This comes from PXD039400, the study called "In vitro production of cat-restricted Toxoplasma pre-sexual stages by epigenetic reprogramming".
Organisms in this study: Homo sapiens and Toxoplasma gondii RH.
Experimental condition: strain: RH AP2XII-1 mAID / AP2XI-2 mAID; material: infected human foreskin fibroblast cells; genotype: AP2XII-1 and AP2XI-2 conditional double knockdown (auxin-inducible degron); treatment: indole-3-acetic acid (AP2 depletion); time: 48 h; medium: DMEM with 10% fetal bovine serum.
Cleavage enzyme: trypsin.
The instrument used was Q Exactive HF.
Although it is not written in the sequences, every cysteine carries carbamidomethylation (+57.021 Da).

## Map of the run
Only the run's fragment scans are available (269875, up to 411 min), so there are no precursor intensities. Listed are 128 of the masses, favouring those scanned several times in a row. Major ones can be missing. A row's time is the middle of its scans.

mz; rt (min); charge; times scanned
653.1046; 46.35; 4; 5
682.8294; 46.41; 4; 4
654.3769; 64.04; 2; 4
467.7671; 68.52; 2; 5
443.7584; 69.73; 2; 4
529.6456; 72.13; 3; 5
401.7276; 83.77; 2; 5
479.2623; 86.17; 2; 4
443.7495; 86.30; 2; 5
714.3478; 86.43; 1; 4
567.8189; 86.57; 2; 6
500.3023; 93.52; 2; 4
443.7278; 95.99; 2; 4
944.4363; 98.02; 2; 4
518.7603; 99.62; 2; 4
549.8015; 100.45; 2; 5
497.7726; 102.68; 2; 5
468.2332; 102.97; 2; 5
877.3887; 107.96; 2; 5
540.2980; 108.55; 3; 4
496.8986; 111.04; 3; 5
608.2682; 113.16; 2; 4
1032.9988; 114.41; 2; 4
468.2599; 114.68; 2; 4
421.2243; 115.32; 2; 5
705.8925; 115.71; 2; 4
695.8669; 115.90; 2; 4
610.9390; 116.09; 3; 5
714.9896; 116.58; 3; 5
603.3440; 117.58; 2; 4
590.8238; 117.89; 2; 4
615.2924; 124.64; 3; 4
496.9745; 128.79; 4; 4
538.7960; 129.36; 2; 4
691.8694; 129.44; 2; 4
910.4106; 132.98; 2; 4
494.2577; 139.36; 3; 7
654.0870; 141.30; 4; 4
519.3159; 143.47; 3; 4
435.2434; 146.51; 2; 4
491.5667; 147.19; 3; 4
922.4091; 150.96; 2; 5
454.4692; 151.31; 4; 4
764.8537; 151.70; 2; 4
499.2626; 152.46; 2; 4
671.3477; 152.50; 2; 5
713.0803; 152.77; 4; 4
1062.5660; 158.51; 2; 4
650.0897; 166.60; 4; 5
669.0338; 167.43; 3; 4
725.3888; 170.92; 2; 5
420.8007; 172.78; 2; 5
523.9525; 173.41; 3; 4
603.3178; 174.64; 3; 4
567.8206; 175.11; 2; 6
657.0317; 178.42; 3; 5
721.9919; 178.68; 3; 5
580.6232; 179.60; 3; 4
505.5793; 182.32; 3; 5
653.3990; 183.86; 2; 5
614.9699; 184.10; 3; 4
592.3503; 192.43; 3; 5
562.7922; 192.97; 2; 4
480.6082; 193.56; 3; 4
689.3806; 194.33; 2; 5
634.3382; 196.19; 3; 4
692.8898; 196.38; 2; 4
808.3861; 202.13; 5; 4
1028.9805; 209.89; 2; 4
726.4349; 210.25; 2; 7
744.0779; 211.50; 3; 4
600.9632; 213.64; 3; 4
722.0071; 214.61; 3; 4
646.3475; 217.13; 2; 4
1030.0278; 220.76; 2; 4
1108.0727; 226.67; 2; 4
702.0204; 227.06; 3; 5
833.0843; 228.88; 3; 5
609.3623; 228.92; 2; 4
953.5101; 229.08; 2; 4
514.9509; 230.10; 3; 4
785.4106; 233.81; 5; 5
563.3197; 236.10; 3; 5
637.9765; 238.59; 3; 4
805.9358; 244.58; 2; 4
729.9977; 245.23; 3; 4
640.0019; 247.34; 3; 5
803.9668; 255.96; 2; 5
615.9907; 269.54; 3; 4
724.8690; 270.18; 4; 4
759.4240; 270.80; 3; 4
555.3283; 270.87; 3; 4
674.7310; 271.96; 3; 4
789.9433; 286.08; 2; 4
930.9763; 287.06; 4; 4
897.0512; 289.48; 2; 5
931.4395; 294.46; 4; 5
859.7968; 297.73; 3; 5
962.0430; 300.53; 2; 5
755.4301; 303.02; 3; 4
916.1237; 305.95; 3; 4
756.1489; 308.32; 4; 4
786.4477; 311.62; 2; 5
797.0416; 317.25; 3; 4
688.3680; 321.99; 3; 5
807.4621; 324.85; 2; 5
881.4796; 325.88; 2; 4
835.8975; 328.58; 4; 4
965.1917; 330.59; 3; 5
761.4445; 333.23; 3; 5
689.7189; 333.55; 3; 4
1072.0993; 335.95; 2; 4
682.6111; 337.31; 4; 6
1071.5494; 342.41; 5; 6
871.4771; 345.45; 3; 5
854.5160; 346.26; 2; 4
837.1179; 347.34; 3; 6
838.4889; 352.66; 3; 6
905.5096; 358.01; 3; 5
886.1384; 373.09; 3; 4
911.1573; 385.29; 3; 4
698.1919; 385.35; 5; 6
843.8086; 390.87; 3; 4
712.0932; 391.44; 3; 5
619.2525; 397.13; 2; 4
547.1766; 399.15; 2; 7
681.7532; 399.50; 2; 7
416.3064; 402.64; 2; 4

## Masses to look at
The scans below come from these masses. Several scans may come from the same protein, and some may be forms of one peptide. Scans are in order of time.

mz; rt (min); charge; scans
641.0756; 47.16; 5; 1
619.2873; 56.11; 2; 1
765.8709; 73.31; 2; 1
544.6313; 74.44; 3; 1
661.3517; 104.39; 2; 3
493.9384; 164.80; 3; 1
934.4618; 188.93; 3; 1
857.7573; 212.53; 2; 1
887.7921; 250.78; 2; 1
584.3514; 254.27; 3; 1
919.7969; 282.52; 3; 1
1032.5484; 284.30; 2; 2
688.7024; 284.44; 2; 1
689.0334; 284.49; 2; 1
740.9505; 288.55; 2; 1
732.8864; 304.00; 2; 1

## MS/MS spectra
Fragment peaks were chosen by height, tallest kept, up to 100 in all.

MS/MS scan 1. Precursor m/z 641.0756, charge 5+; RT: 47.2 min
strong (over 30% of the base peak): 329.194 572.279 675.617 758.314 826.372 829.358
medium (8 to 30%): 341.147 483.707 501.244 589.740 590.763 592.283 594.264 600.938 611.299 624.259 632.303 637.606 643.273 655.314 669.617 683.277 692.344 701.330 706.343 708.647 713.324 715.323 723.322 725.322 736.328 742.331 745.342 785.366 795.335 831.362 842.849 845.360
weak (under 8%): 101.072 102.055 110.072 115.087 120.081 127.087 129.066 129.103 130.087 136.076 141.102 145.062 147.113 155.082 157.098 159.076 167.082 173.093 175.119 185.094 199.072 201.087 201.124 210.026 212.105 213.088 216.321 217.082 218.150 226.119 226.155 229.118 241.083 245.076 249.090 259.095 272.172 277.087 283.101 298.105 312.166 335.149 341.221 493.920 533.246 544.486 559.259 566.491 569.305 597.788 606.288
Candidate sequences:
* GRDNAEDAHVDKESCPQDVTM(+15.99)EEAGDPGR [0.99]
From: HECT-type E3 ubiquitin transferase (BN1205_050260, A0A0F7UT05, Toxoplasma gondii)
Identified fragments:
175.119	y1+
329.194	y3+
501.244	y5+
572.279	y6+
701.330	y7+
643.273	b6+
758.314	b7+
829.358	b8+
483.707	b9++
533.246	b10++
590.763	b11++
842.849	b15++
675.617	b18+++
708.647	b19+++
742.331	b20+++
312.166	y3-NH3+
127.087	internal-PG-CO
129.066	internal-AG
155.082	internal-PG
173.093	internal-AE-CO
185.094	internal-DP-CO
199.072	internal-ES-H2O
201.087	internal-AE
201.124	internal-VT
213.088	internal-DP
217.082	internal-ES
226.119	internal-PQ
241.083	internal-EE-H2O
245.076	internal-ED
249.090	internal-TM(+15.99)
259.095	internal-EE
277.087	internal-M(+15.99)E
341.147	internal-PQD
101.072	Imm-Q
102.055	Imm-E
110.072	Imm-H

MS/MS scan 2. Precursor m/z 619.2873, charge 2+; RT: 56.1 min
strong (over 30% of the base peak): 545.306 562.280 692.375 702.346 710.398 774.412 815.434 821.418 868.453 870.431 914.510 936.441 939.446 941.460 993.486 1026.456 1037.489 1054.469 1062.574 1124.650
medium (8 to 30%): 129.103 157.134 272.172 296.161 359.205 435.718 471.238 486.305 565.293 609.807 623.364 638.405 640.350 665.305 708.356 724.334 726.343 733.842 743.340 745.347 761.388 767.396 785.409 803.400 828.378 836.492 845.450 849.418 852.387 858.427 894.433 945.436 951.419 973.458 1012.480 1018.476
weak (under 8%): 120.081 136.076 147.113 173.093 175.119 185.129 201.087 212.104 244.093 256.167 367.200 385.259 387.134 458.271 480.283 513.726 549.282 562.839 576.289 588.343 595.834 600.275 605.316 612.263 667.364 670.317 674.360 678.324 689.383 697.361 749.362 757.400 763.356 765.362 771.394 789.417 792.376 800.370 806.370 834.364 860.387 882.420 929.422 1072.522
Candidate sequences:
* AETDEFSVSPR [0.99]
From: HECT-type E3 ubiquitin transferase (BN1205_050260, A0A0F7UT05, Toxoplasma gondii)
Identified fragments:
175.119	y1+
272.172	y2+
359.205	y3+
458.271	y4+
545.306	y5+
692.375	y6+
821.418	y7+
936.441	y8+
1037.489	y9+
201.087	b2+
674.360	y6-H2O+
803.400	y7-H2O+
173.093	a2+
120.081	Imm-F

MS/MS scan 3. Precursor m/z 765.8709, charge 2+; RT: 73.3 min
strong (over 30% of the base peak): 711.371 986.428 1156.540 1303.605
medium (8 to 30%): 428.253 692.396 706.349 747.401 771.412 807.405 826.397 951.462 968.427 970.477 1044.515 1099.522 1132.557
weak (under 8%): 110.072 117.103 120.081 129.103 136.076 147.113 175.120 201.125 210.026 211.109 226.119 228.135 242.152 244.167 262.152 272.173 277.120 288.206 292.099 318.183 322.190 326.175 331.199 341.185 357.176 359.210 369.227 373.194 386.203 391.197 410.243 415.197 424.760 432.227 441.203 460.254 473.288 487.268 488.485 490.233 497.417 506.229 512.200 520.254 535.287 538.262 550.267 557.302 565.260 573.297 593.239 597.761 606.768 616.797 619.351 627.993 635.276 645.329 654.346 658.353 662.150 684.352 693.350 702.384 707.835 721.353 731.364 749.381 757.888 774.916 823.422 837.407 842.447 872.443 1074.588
Candidate sequences:
* VQFGICDGPEPSPK [0.99]
From: HECT-type E3 ubiquitin transferase (BN1205_050260, A0A0F7UT05, Toxoplasma gondii)
Identified fragments:
147.113	y1+
244.167	y2+
331.199	y3+
428.253	y4+
557.302	y5+
654.346	y6+
711.371	y7+
826.397	y8+
986.428	y9+
1099.522	y10+
1156.540	y11+
1303.605	y12+
228.135	b2+
432.227	b4+
129.103	y1-H2O+
410.243	y4-H2O+
968.427	y9-H2O+
211.109	b2-NH3+
415.197	b4-NH3+
318.183	internal-FGI
120.081	Imm-F

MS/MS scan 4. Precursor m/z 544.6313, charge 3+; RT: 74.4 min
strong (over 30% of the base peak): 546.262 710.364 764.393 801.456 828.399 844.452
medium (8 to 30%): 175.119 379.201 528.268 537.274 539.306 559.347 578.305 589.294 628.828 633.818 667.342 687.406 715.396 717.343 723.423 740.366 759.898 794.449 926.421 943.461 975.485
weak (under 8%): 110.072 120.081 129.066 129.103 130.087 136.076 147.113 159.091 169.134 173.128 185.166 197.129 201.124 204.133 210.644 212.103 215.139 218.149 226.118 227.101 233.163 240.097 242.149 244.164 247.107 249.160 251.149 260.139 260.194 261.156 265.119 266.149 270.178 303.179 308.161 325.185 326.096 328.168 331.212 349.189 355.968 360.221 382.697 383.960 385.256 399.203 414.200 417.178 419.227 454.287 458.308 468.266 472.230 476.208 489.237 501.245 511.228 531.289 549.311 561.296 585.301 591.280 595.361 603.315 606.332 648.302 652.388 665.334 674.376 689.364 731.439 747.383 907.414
Candidate sequences:
* IVYTVLGEPEAERR [0.99]
From: HECT-type E3 ubiquitin transferase (BN1205_050260, A0A0F7UT05, Toxoplasma gondii)
Identified fragments:
175.119	y1+
266.149	y4++
379.201	y6++
943.461	y8+
472.230	y8++
578.305	y10++
628.828	y11++
710.364	y12++
759.898	y13++
740.366	y6-NH3+
926.421	y8-NH3+
185.166	a2+
136.076	Imm-Y

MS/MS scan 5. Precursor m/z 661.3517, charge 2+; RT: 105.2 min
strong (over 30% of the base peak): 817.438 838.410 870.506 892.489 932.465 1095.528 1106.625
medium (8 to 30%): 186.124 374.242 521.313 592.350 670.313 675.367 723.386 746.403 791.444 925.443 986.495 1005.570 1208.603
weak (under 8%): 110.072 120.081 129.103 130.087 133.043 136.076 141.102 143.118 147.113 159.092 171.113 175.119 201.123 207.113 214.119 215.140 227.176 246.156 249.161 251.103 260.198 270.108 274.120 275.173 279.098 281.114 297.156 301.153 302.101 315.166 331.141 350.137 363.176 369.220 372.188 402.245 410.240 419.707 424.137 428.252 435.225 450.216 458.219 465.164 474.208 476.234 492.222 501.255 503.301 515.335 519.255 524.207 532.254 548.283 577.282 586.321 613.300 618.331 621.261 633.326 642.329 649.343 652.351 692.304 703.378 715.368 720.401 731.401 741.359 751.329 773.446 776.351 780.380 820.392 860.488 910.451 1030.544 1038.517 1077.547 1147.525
Candidate sequences:
* ILYDAACLVQR [0.99]
From: HECT-type E3 ubiquitin transferase (BN1205_050260, A0A0F7UT05, Toxoplasma gondii)
Identified fragments:
175.119	y1+
402.245	y3+
515.335	y4+
675.367	y5+
746.403	y6+
817.438	y7+
932.465	y8+
1095.528	y9+
1208.603	y10+
227.176	b2+
458.219	y8-NH3++
652.351	prec-H2O++
350.137	internal-YDA
133.043	Imm-C(cam)
136.076	Imm-Y
Further peaks fit a co-eluting peptide: FSGWYDADLSPAGHEEAK, charge 3, m/z 660.63; its peaks: y1+ 147.113, y4+ 476.234, y5+ 613.300, y6+ 670.313, y7+ 741.359, y8+ 838.410, y9+ 925.443

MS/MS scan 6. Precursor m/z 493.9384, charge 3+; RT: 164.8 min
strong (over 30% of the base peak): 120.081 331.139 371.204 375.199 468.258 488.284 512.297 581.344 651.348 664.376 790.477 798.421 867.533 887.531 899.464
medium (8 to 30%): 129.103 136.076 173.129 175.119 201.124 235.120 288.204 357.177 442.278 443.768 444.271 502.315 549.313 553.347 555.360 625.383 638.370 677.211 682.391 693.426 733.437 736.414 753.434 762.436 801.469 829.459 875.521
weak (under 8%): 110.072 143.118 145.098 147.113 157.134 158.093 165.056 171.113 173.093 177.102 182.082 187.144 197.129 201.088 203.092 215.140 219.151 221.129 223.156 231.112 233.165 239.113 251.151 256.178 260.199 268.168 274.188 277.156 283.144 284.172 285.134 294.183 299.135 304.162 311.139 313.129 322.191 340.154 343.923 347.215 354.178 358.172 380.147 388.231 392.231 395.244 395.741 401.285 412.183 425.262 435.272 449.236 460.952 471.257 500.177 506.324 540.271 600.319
Candidate sequences:
* RVDPLTFYLAER [0.99]
From: HECT-type E3 ubiquitin transferase (BN1205_050260, A0A0F7UT05, Toxoplasma gondii)
Identified fragments:
175.119	y1+
304.162	y2+
375.199	y3+
488.284	y4+
651.348	y5+
798.421	y6+
899.464	y7+
256.178	b2+
371.204	b3+
468.258	b4+
581.344	b5+
682.391	b6+
829.459	b7+
158.093	y1-NH3+
358.172	y3-NH3+
471.257	y4-NH3+
354.178	b3-NH3+
177.102	b3-H2O++
664.376	b6-H2O+
553.347	a5+
801.469	a7+
173.093	internal-AE-CO
187.144	internal-LT-CO
197.129	internal-LT-H2O
201.088	internal-AE
215.140	internal-LT
277.156	internal-YL
283.144	internal-FY-CO
311.139	internal-FY
120.081	Imm-F
136.076	Imm-Y

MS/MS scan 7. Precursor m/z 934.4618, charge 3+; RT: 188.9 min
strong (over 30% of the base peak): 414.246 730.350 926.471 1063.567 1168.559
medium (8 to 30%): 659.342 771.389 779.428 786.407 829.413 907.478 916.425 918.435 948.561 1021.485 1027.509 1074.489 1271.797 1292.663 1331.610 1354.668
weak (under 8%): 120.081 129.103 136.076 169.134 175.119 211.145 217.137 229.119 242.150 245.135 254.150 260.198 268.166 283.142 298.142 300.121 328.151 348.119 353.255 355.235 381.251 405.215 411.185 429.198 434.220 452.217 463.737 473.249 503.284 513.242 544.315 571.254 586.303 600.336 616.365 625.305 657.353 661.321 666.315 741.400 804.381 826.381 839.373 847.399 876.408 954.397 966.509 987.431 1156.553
Candidate sequences:
* IQLPGLLYDSGDSSPTETPVGSGDPAAR at M+1 [0.90]
From: HECT-type E3 ubiquitin transferase (BN1205_050260, A0A0F7UT05, Toxoplasma gondii)
Identified fragments:
175.119	y1+
414.246	y4+
586.303	y6+
730.350	y8+
829.413	y9+
926.471	y10+
463.737	y10++
1027.509	y11+
1156.553	y12+
1354.668	y14+
242.150	b2+
355.235	b3+
211.145	internal-LP
254.150	internal-PVG
268.166	internal-LPG
328.151	internal-PTE
381.251	internal-LPGL
429.198	internal-PTET
544.315	internal-PGLLY
659.342	internal-PGLLYD
136.076	Imm-Y

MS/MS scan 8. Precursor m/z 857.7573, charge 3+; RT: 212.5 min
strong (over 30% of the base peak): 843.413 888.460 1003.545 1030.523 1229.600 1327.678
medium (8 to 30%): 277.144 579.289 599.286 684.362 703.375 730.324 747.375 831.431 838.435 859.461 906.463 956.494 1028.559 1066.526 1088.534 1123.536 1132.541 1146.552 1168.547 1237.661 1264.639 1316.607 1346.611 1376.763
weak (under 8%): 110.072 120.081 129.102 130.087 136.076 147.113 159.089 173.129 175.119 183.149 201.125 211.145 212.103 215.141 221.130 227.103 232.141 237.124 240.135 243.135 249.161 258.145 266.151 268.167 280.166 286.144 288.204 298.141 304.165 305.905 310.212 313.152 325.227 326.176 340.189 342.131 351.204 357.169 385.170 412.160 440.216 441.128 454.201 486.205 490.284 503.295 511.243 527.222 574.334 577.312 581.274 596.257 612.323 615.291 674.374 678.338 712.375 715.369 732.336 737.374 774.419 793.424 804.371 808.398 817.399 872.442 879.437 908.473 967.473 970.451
Candidate sequences:
* IPCVELMLPEASPEDGGAEASALGR at M+2 [0.99]
From: HECT-type E3 ubiquitin transferase (BN1205_050260, A0A0F7UT05, Toxoplasma gondii)
Identified fragments:
175.119	y1+
232.141	y2+
503.295	y5+
574.334	y6+
703.375	y7+
774.419	y8+
831.431	y9+
888.460	y10+
1132.541	y12+
1229.600	y13+
615.291	y13++
1316.607	y14+
211.145	b2+
599.286	b5+
712.375	b6+
843.413	b7+
956.494	b8+
581.274	b5-H2O+
183.149	a2+
298.141	internal-PEA
340.189	internal-LPE
342.131	internal-PED
385.170	internal-PEAS
486.205	internal-PCVE
730.324	internal-PCVELM

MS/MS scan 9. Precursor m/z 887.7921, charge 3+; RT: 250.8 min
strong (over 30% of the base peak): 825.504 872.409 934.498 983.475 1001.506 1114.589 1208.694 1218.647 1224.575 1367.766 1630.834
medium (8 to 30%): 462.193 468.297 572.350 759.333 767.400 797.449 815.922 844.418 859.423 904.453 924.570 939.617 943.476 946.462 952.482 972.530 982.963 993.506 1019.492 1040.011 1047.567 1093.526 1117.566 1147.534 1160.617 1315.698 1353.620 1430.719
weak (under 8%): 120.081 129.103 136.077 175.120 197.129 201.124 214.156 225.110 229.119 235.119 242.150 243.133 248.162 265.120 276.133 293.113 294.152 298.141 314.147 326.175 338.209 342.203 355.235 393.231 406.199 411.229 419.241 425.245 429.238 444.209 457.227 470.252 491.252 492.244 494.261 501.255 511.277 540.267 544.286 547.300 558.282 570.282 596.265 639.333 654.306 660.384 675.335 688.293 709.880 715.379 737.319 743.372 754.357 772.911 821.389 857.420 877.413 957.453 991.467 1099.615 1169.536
Candidate sequences:
* QLIEVLSSCPDEELLHHLQPFR at M+1 [0.99]
From: HECT-type E3 ubiquitin transferase (BN1205_050260, A0A0F7UT05, Toxoplasma gondii)
Identified fragments:
175.120	y1+
419.241	y3+
547.300	y4+
660.384	y5+
797.449	y6+
934.498	y7+
709.880	y11++
767.400	y12++
1630.834	y13+
815.922	y13++
982.963	y16++
242.150	b2+
355.235	b3+
338.209	b3-NH3+
1353.620	b12-H2O+
214.156	a2+
342.203	internal-IEV
429.238	internal-EVLS
120.081	Imm-F

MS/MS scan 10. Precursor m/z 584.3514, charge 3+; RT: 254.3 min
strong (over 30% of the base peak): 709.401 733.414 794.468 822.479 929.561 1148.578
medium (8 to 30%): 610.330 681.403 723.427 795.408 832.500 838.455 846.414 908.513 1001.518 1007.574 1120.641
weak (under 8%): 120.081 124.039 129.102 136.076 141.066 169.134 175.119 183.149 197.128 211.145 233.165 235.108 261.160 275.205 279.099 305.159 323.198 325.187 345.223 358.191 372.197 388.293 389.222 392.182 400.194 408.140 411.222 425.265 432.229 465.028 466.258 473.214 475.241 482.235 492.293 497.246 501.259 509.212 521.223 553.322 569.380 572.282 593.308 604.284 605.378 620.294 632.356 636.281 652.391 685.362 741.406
Candidate sequences:
* NREPLVIPVQLFAVR [0.99]
From: HECT-type E3 ubiquitin transferase (BN1205_050260, A0A0F7UT05, Toxoplasma gondii)
Identified fragments:
175.119	y1+
345.223	y3+
492.293	y4+
605.378	y5+
832.500	y7+
929.561	y8+
400.194	b3+
497.246	b4+
610.330	b5+
709.401	b6+
822.479	b7+
593.308	b5-NH3+
372.197	a3+
681.403	a6+
169.134	internal-PV-CO
183.149	internal-PL-CO
197.128	internal-PV
211.145	internal-PL
233.165	internal-LF-CO
261.160	internal-LF
325.187	internal-PVQ
120.081	Imm-F

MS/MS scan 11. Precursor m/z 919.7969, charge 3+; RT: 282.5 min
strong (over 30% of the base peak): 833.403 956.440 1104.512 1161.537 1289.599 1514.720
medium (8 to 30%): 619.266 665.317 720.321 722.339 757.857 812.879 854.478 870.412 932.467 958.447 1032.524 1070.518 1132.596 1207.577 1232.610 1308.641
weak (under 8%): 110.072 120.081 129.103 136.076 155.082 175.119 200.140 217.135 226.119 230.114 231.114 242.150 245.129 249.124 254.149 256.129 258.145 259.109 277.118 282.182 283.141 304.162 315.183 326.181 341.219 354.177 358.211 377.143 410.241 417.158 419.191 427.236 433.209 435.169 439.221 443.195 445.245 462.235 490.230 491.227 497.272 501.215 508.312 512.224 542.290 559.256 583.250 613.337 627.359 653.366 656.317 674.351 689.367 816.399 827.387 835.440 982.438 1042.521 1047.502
Candidate sequences:
* EFLPFLSPALQPGAGAGGDVLTGEEER [0.98]
From: HECT-type E3 ubiquitin transferase (BN1205_050260, A0A0F7UT05, Toxoplasma gondii)
Identified fragments:
175.119	y1+
304.162	y2+
433.209	y3+
619.266	y5+
720.321	y6+
833.403	y7+
932.467	y8+
1047.502	y9+
1104.512	y10+
1161.537	y11+
1289.599	y13+
1514.720	y16+
757.857	y16++
277.118	b2+
812.879	y17-H2O++
1232.610	y25-NH3++
259.109	b2-H2O+
249.124	a2+
155.082	internal-PG
217.135	internal-PF-CO
226.119	internal-QP
242.150	internal-LQ
245.129	internal-PF
256.129	internal-SPA
282.182	internal-PAL
283.141	internal-QPG
354.177	internal-QPGA
358.211	internal-FLP
410.241	internal-PALQ
445.245	internal-PFLS
613.337	internal-PFLSPA
120.081	Imm-F

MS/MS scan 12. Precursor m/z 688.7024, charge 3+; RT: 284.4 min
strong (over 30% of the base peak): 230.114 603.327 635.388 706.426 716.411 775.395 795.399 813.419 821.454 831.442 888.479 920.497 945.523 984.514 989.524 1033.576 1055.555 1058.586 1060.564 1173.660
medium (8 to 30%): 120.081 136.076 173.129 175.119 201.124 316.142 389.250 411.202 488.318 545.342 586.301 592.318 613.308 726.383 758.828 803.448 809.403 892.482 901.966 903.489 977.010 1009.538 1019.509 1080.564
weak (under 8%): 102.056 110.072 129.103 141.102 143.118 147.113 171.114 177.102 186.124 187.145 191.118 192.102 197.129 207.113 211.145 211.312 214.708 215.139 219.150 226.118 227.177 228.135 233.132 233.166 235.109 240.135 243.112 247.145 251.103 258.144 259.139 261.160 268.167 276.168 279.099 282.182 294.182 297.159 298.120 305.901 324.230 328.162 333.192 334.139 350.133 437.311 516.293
Candidate sequences:
* LPLLCESPVAYDAFVLTR [0.99]
From: HECT-type E3 ubiquitin transferase (BN1205_050260, A0A0F7UT05, Toxoplasma gondii)
Identified fragments:
175.119	y1+
276.168	y2+
389.250	y3+
488.318	y4+
635.388	y5+
706.426	y6+
821.454	y7+
984.514	y8+
1055.555	y9+
211.145	b2+
324.230	b3+
437.311	b4+
726.383	b6+
813.419	b7+
1009.538	b9+
1080.564	b10+
259.139	y2-NH3+
186.124	y3-H2O++
803.448	y7-H2O+
795.399	b7-H2O+
143.118	internal-VA-CO
171.114	internal-VA
187.145	internal-LT-CO
197.129	internal-PV
207.113	internal-AY-CO
215.139	internal-LT
219.150	internal-FV-CO
227.177	internal-LL
235.109	internal-AY
247.145	internal-FV
251.103	internal-YD-CO
268.167	internal-PVA
279.099	internal-YD
334.139	internal-DAF
350.133	internal-AYD
102.056	Imm-E
120.081	Imm-F
136.076	Imm-Y

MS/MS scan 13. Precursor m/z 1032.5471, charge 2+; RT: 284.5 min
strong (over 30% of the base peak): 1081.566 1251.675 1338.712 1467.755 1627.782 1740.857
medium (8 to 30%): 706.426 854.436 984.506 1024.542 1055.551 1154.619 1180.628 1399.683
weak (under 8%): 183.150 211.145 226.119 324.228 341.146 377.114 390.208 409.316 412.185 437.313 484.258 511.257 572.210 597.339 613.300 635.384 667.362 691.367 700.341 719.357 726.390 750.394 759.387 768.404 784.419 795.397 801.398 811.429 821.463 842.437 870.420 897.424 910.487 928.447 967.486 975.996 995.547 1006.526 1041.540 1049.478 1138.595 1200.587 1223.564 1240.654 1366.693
The same neutral mass as scan 12, in a different charge state and at about the same time. Recurring here: scan 12's b3+, b4+, b6+, y5+, y6+, y7+, y8+ and y9+.
Candidate sequences:
* LPLLCESPVAYDAFVLTR [0.99]
From: HECT-type E3 ubiquitin transferase (BN1205_050260, A0A0F7UT05, Toxoplasma gondii)
Identified fragments:
635.384	y5+
706.426	y6+
821.463	y7+
984.506	y8+
1055.551	y9+
1154.619	y10+
1251.675	y11+
1338.712	y12+
1467.755	y13+
1627.782	y14+
1740.857	y15+
975.996	y17++
211.145	b2+
324.228	b3+
437.313	b4+
597.339	b5+
726.390	b6+
910.487	b8+
967.486	y8-NH3+
795.397	b7-H2O+
183.150	a2+
409.316	a4+
377.114	internal-CES
484.258	internal-PLLC
613.300	internal-PLLCE

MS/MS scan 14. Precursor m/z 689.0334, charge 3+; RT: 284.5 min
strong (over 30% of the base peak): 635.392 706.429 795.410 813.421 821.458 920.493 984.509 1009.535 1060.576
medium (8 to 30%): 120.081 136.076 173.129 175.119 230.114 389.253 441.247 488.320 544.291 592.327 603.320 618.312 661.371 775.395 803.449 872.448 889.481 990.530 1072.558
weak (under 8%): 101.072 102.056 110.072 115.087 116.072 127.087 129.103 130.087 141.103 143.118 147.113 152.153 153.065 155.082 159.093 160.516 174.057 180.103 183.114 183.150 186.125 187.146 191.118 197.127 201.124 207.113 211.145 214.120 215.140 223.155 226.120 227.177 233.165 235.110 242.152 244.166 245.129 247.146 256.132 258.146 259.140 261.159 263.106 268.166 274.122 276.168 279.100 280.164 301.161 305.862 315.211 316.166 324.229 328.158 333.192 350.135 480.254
Candidate sequences:
* LPLLCESPVAYDAFVLTR at M+1 [0.99]
From: HECT-type E3 ubiquitin transferase (BN1205_050260, A0A0F7UT05, Toxoplasma gondii)
Identified fragments:
175.119	y1+
276.168	y2+
389.253	y3+
488.320	y4+
635.392	y5+
706.429	y6+
821.458	y7+
984.509	y8+
211.145	b2+
324.229	b3+
813.421	b7+
1009.535	b9+
259.140	y2-NH3+
186.125	y3-H2O++
803.449	y7-H2O+
795.410	b7-H2O+
183.150	a2+
187.146	internal-LT-CO
207.113	internal-AY-CO
215.140	internal-LT
227.177	internal-LL
235.110	internal-AY
247.146	internal-FV
268.166	internal-PVA
274.122	internal-LC
279.100	internal-YD
350.135	internal-AYD
102.056	Imm-E
120.081	Imm-F
136.076	Imm-Y

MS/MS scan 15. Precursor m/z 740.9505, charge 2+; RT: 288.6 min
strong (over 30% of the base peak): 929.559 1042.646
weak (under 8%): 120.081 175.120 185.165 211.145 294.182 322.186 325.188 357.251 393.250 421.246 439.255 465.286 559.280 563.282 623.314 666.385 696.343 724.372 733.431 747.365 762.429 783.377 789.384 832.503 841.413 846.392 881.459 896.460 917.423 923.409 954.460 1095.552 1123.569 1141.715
Compared with scan 10, this peptide measures about 270.15 Da lighter. Shared peaks include that scan's y1+, y7+ and y8+. Shifted by that mass: that scan's b6+ to 439.255 (b4+ here).
Candidate sequences:
* EPLVIPVQLFAVR [0.99]
From: HECT-type E3 ubiquitin transferase (BN1205_050260, A0A0F7UT05, Toxoplasma gondii)
Identified fragments:
175.120	y1+
733.431	y6+
832.503	y7+
929.559	y8+
465.286	y8++
1042.646	y9+
1141.715	y10+
439.255	b4+
421.246	b4-H2O+
211.145	internal-PL
325.188	internal-PVQ
120.081	Imm-F

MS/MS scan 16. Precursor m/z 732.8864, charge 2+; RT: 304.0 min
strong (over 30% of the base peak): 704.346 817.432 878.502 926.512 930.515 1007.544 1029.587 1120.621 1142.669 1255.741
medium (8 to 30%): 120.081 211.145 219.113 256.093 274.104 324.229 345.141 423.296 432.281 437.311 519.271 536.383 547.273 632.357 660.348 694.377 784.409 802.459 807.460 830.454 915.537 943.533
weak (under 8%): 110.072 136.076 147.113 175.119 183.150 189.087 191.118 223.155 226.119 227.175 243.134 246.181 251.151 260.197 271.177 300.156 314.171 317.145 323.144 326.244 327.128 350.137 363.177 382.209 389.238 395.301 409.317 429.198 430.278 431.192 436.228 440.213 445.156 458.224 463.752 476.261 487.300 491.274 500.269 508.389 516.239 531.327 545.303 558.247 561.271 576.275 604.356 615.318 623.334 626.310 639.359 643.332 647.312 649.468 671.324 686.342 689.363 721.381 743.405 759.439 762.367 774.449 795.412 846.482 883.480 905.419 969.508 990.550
Candidate sequences:
* DTGALEALFDSVVK [0.99]
From: HECT-type E3 ubiquitin transferase (BN1205_050260, A0A0F7UT05, Toxoplasma gondii)
Identified fragments:
147.113	y1+
246.181	y2+
432.281	y4+
694.377	y6+
807.460	y7+
878.502	y8+
1007.544	y9+
1120.621	y10+
274.104	b3+
345.141	b4+
458.224	b5+
256.093	b3-H2O+
327.128	b4-H2O+
440.213	b5-H2O+
189.087	a2+
317.145	a4+
314.171	internal-ALE
350.137	internal-FDS
120.081	Imm-F
Further peaks fit a co-eluting peptide: IPLLVILGEEELK, charge 2, m/z 733.45; its peaks: b2+ 211.145, y2+ 260.197, b3+ 324.229, y3+ 389.238, b4+ 437.311, b5+ 536.383, b6+ 649.468, y6+ 704.346, y7+ 817.432, y8+ 930.515, y9+ 1029.587, y10+ 1142.669

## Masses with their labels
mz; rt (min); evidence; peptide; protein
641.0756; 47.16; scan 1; GRDNAEDAHVDKESCPQDVTM(+15.99)EEAGDPGR; HECT-type E3 ubiquitin transferase (A0A0F7UT05)
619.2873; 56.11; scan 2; AETDEFSVSPR; HECT-type E3 ubiquitin transferase (A0A0F7UT05)
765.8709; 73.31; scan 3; VQFGICDGPEPSPK; HECT-type E3 ubiquitin transferase (A0A0F7UT05)
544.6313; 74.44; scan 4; IVYTVLGEPEAERR; HECT-type E3 ubiquitin transferase (A0A0F7UT05)
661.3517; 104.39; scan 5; ILYDAACLVQR; HECT-type E3 ubiquitin transferase (A0A0F7UT05)
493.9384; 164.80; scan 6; RVDPLTFYLAER; HECT-type E3 ubiquitin transferase (A0A0F7UT05)
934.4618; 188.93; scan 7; IQLPGLLYDSGDSSPTETPVGSGDPAAR at M+1; HECT-type E3 ubiquitin transferase (A0A0F7UT05)
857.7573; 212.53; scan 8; IPCVELMLPEASPEDGGAEASALGR at M+2; HECT-type E3 ubiquitin transferase (A0A0F7UT05)
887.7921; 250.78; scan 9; QLIEVLSSCPDEELLHHLQPFR at M+1; HECT-type E3 ubiquitin transferase (A0A0F7UT05)
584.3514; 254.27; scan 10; NREPLVIPVQLFAVR; HECT-type E3 ubiquitin transferase (A0A0F7UT05)
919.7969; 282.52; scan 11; EFLPFLSPALQPGAGAGGDVLTGEEER; HECT-type E3 ubiquitin transferase (A0A0F7UT05)
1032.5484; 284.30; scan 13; LPLLCESPVAYDAFVLTR; HECT-type E3 ubiquitin transferase (A0A0F7UT05)
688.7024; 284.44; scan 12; LPLLCESPVAYDAFVLTR; HECT-type E3 ubiquitin transferase (A0A0F7UT05)
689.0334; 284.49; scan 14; LPLLCESPVAYDAFVLTR at M+1; HECT-type E3 ubiquitin transferase (A0A0F7UT05)
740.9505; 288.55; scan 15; EPLVIPVQLFAVR; HECT-type E3 ubiquitin transferase (A0A0F7UT05)
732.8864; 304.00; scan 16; DTGALEALFDSVVK; HECT-type E3 ubiquitin transferase (A0A0F7UT05)

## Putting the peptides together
- Scans 1, 2, 3, 4, 5, 6, 7, 8, 9, 10, 11, 12, 13, 14, 15 and 16: 14 peptides of HECT-type E3 ubiquitin transferase (BN1205_050260, A0A0F7UT05, Toxoplasma gondii). These scans cover residues 25-46, 178-195, 202-229, 267-289, 371-395, 400-413, 547-602, 655-668, 730-744 and 779-803 of its 8143 residues.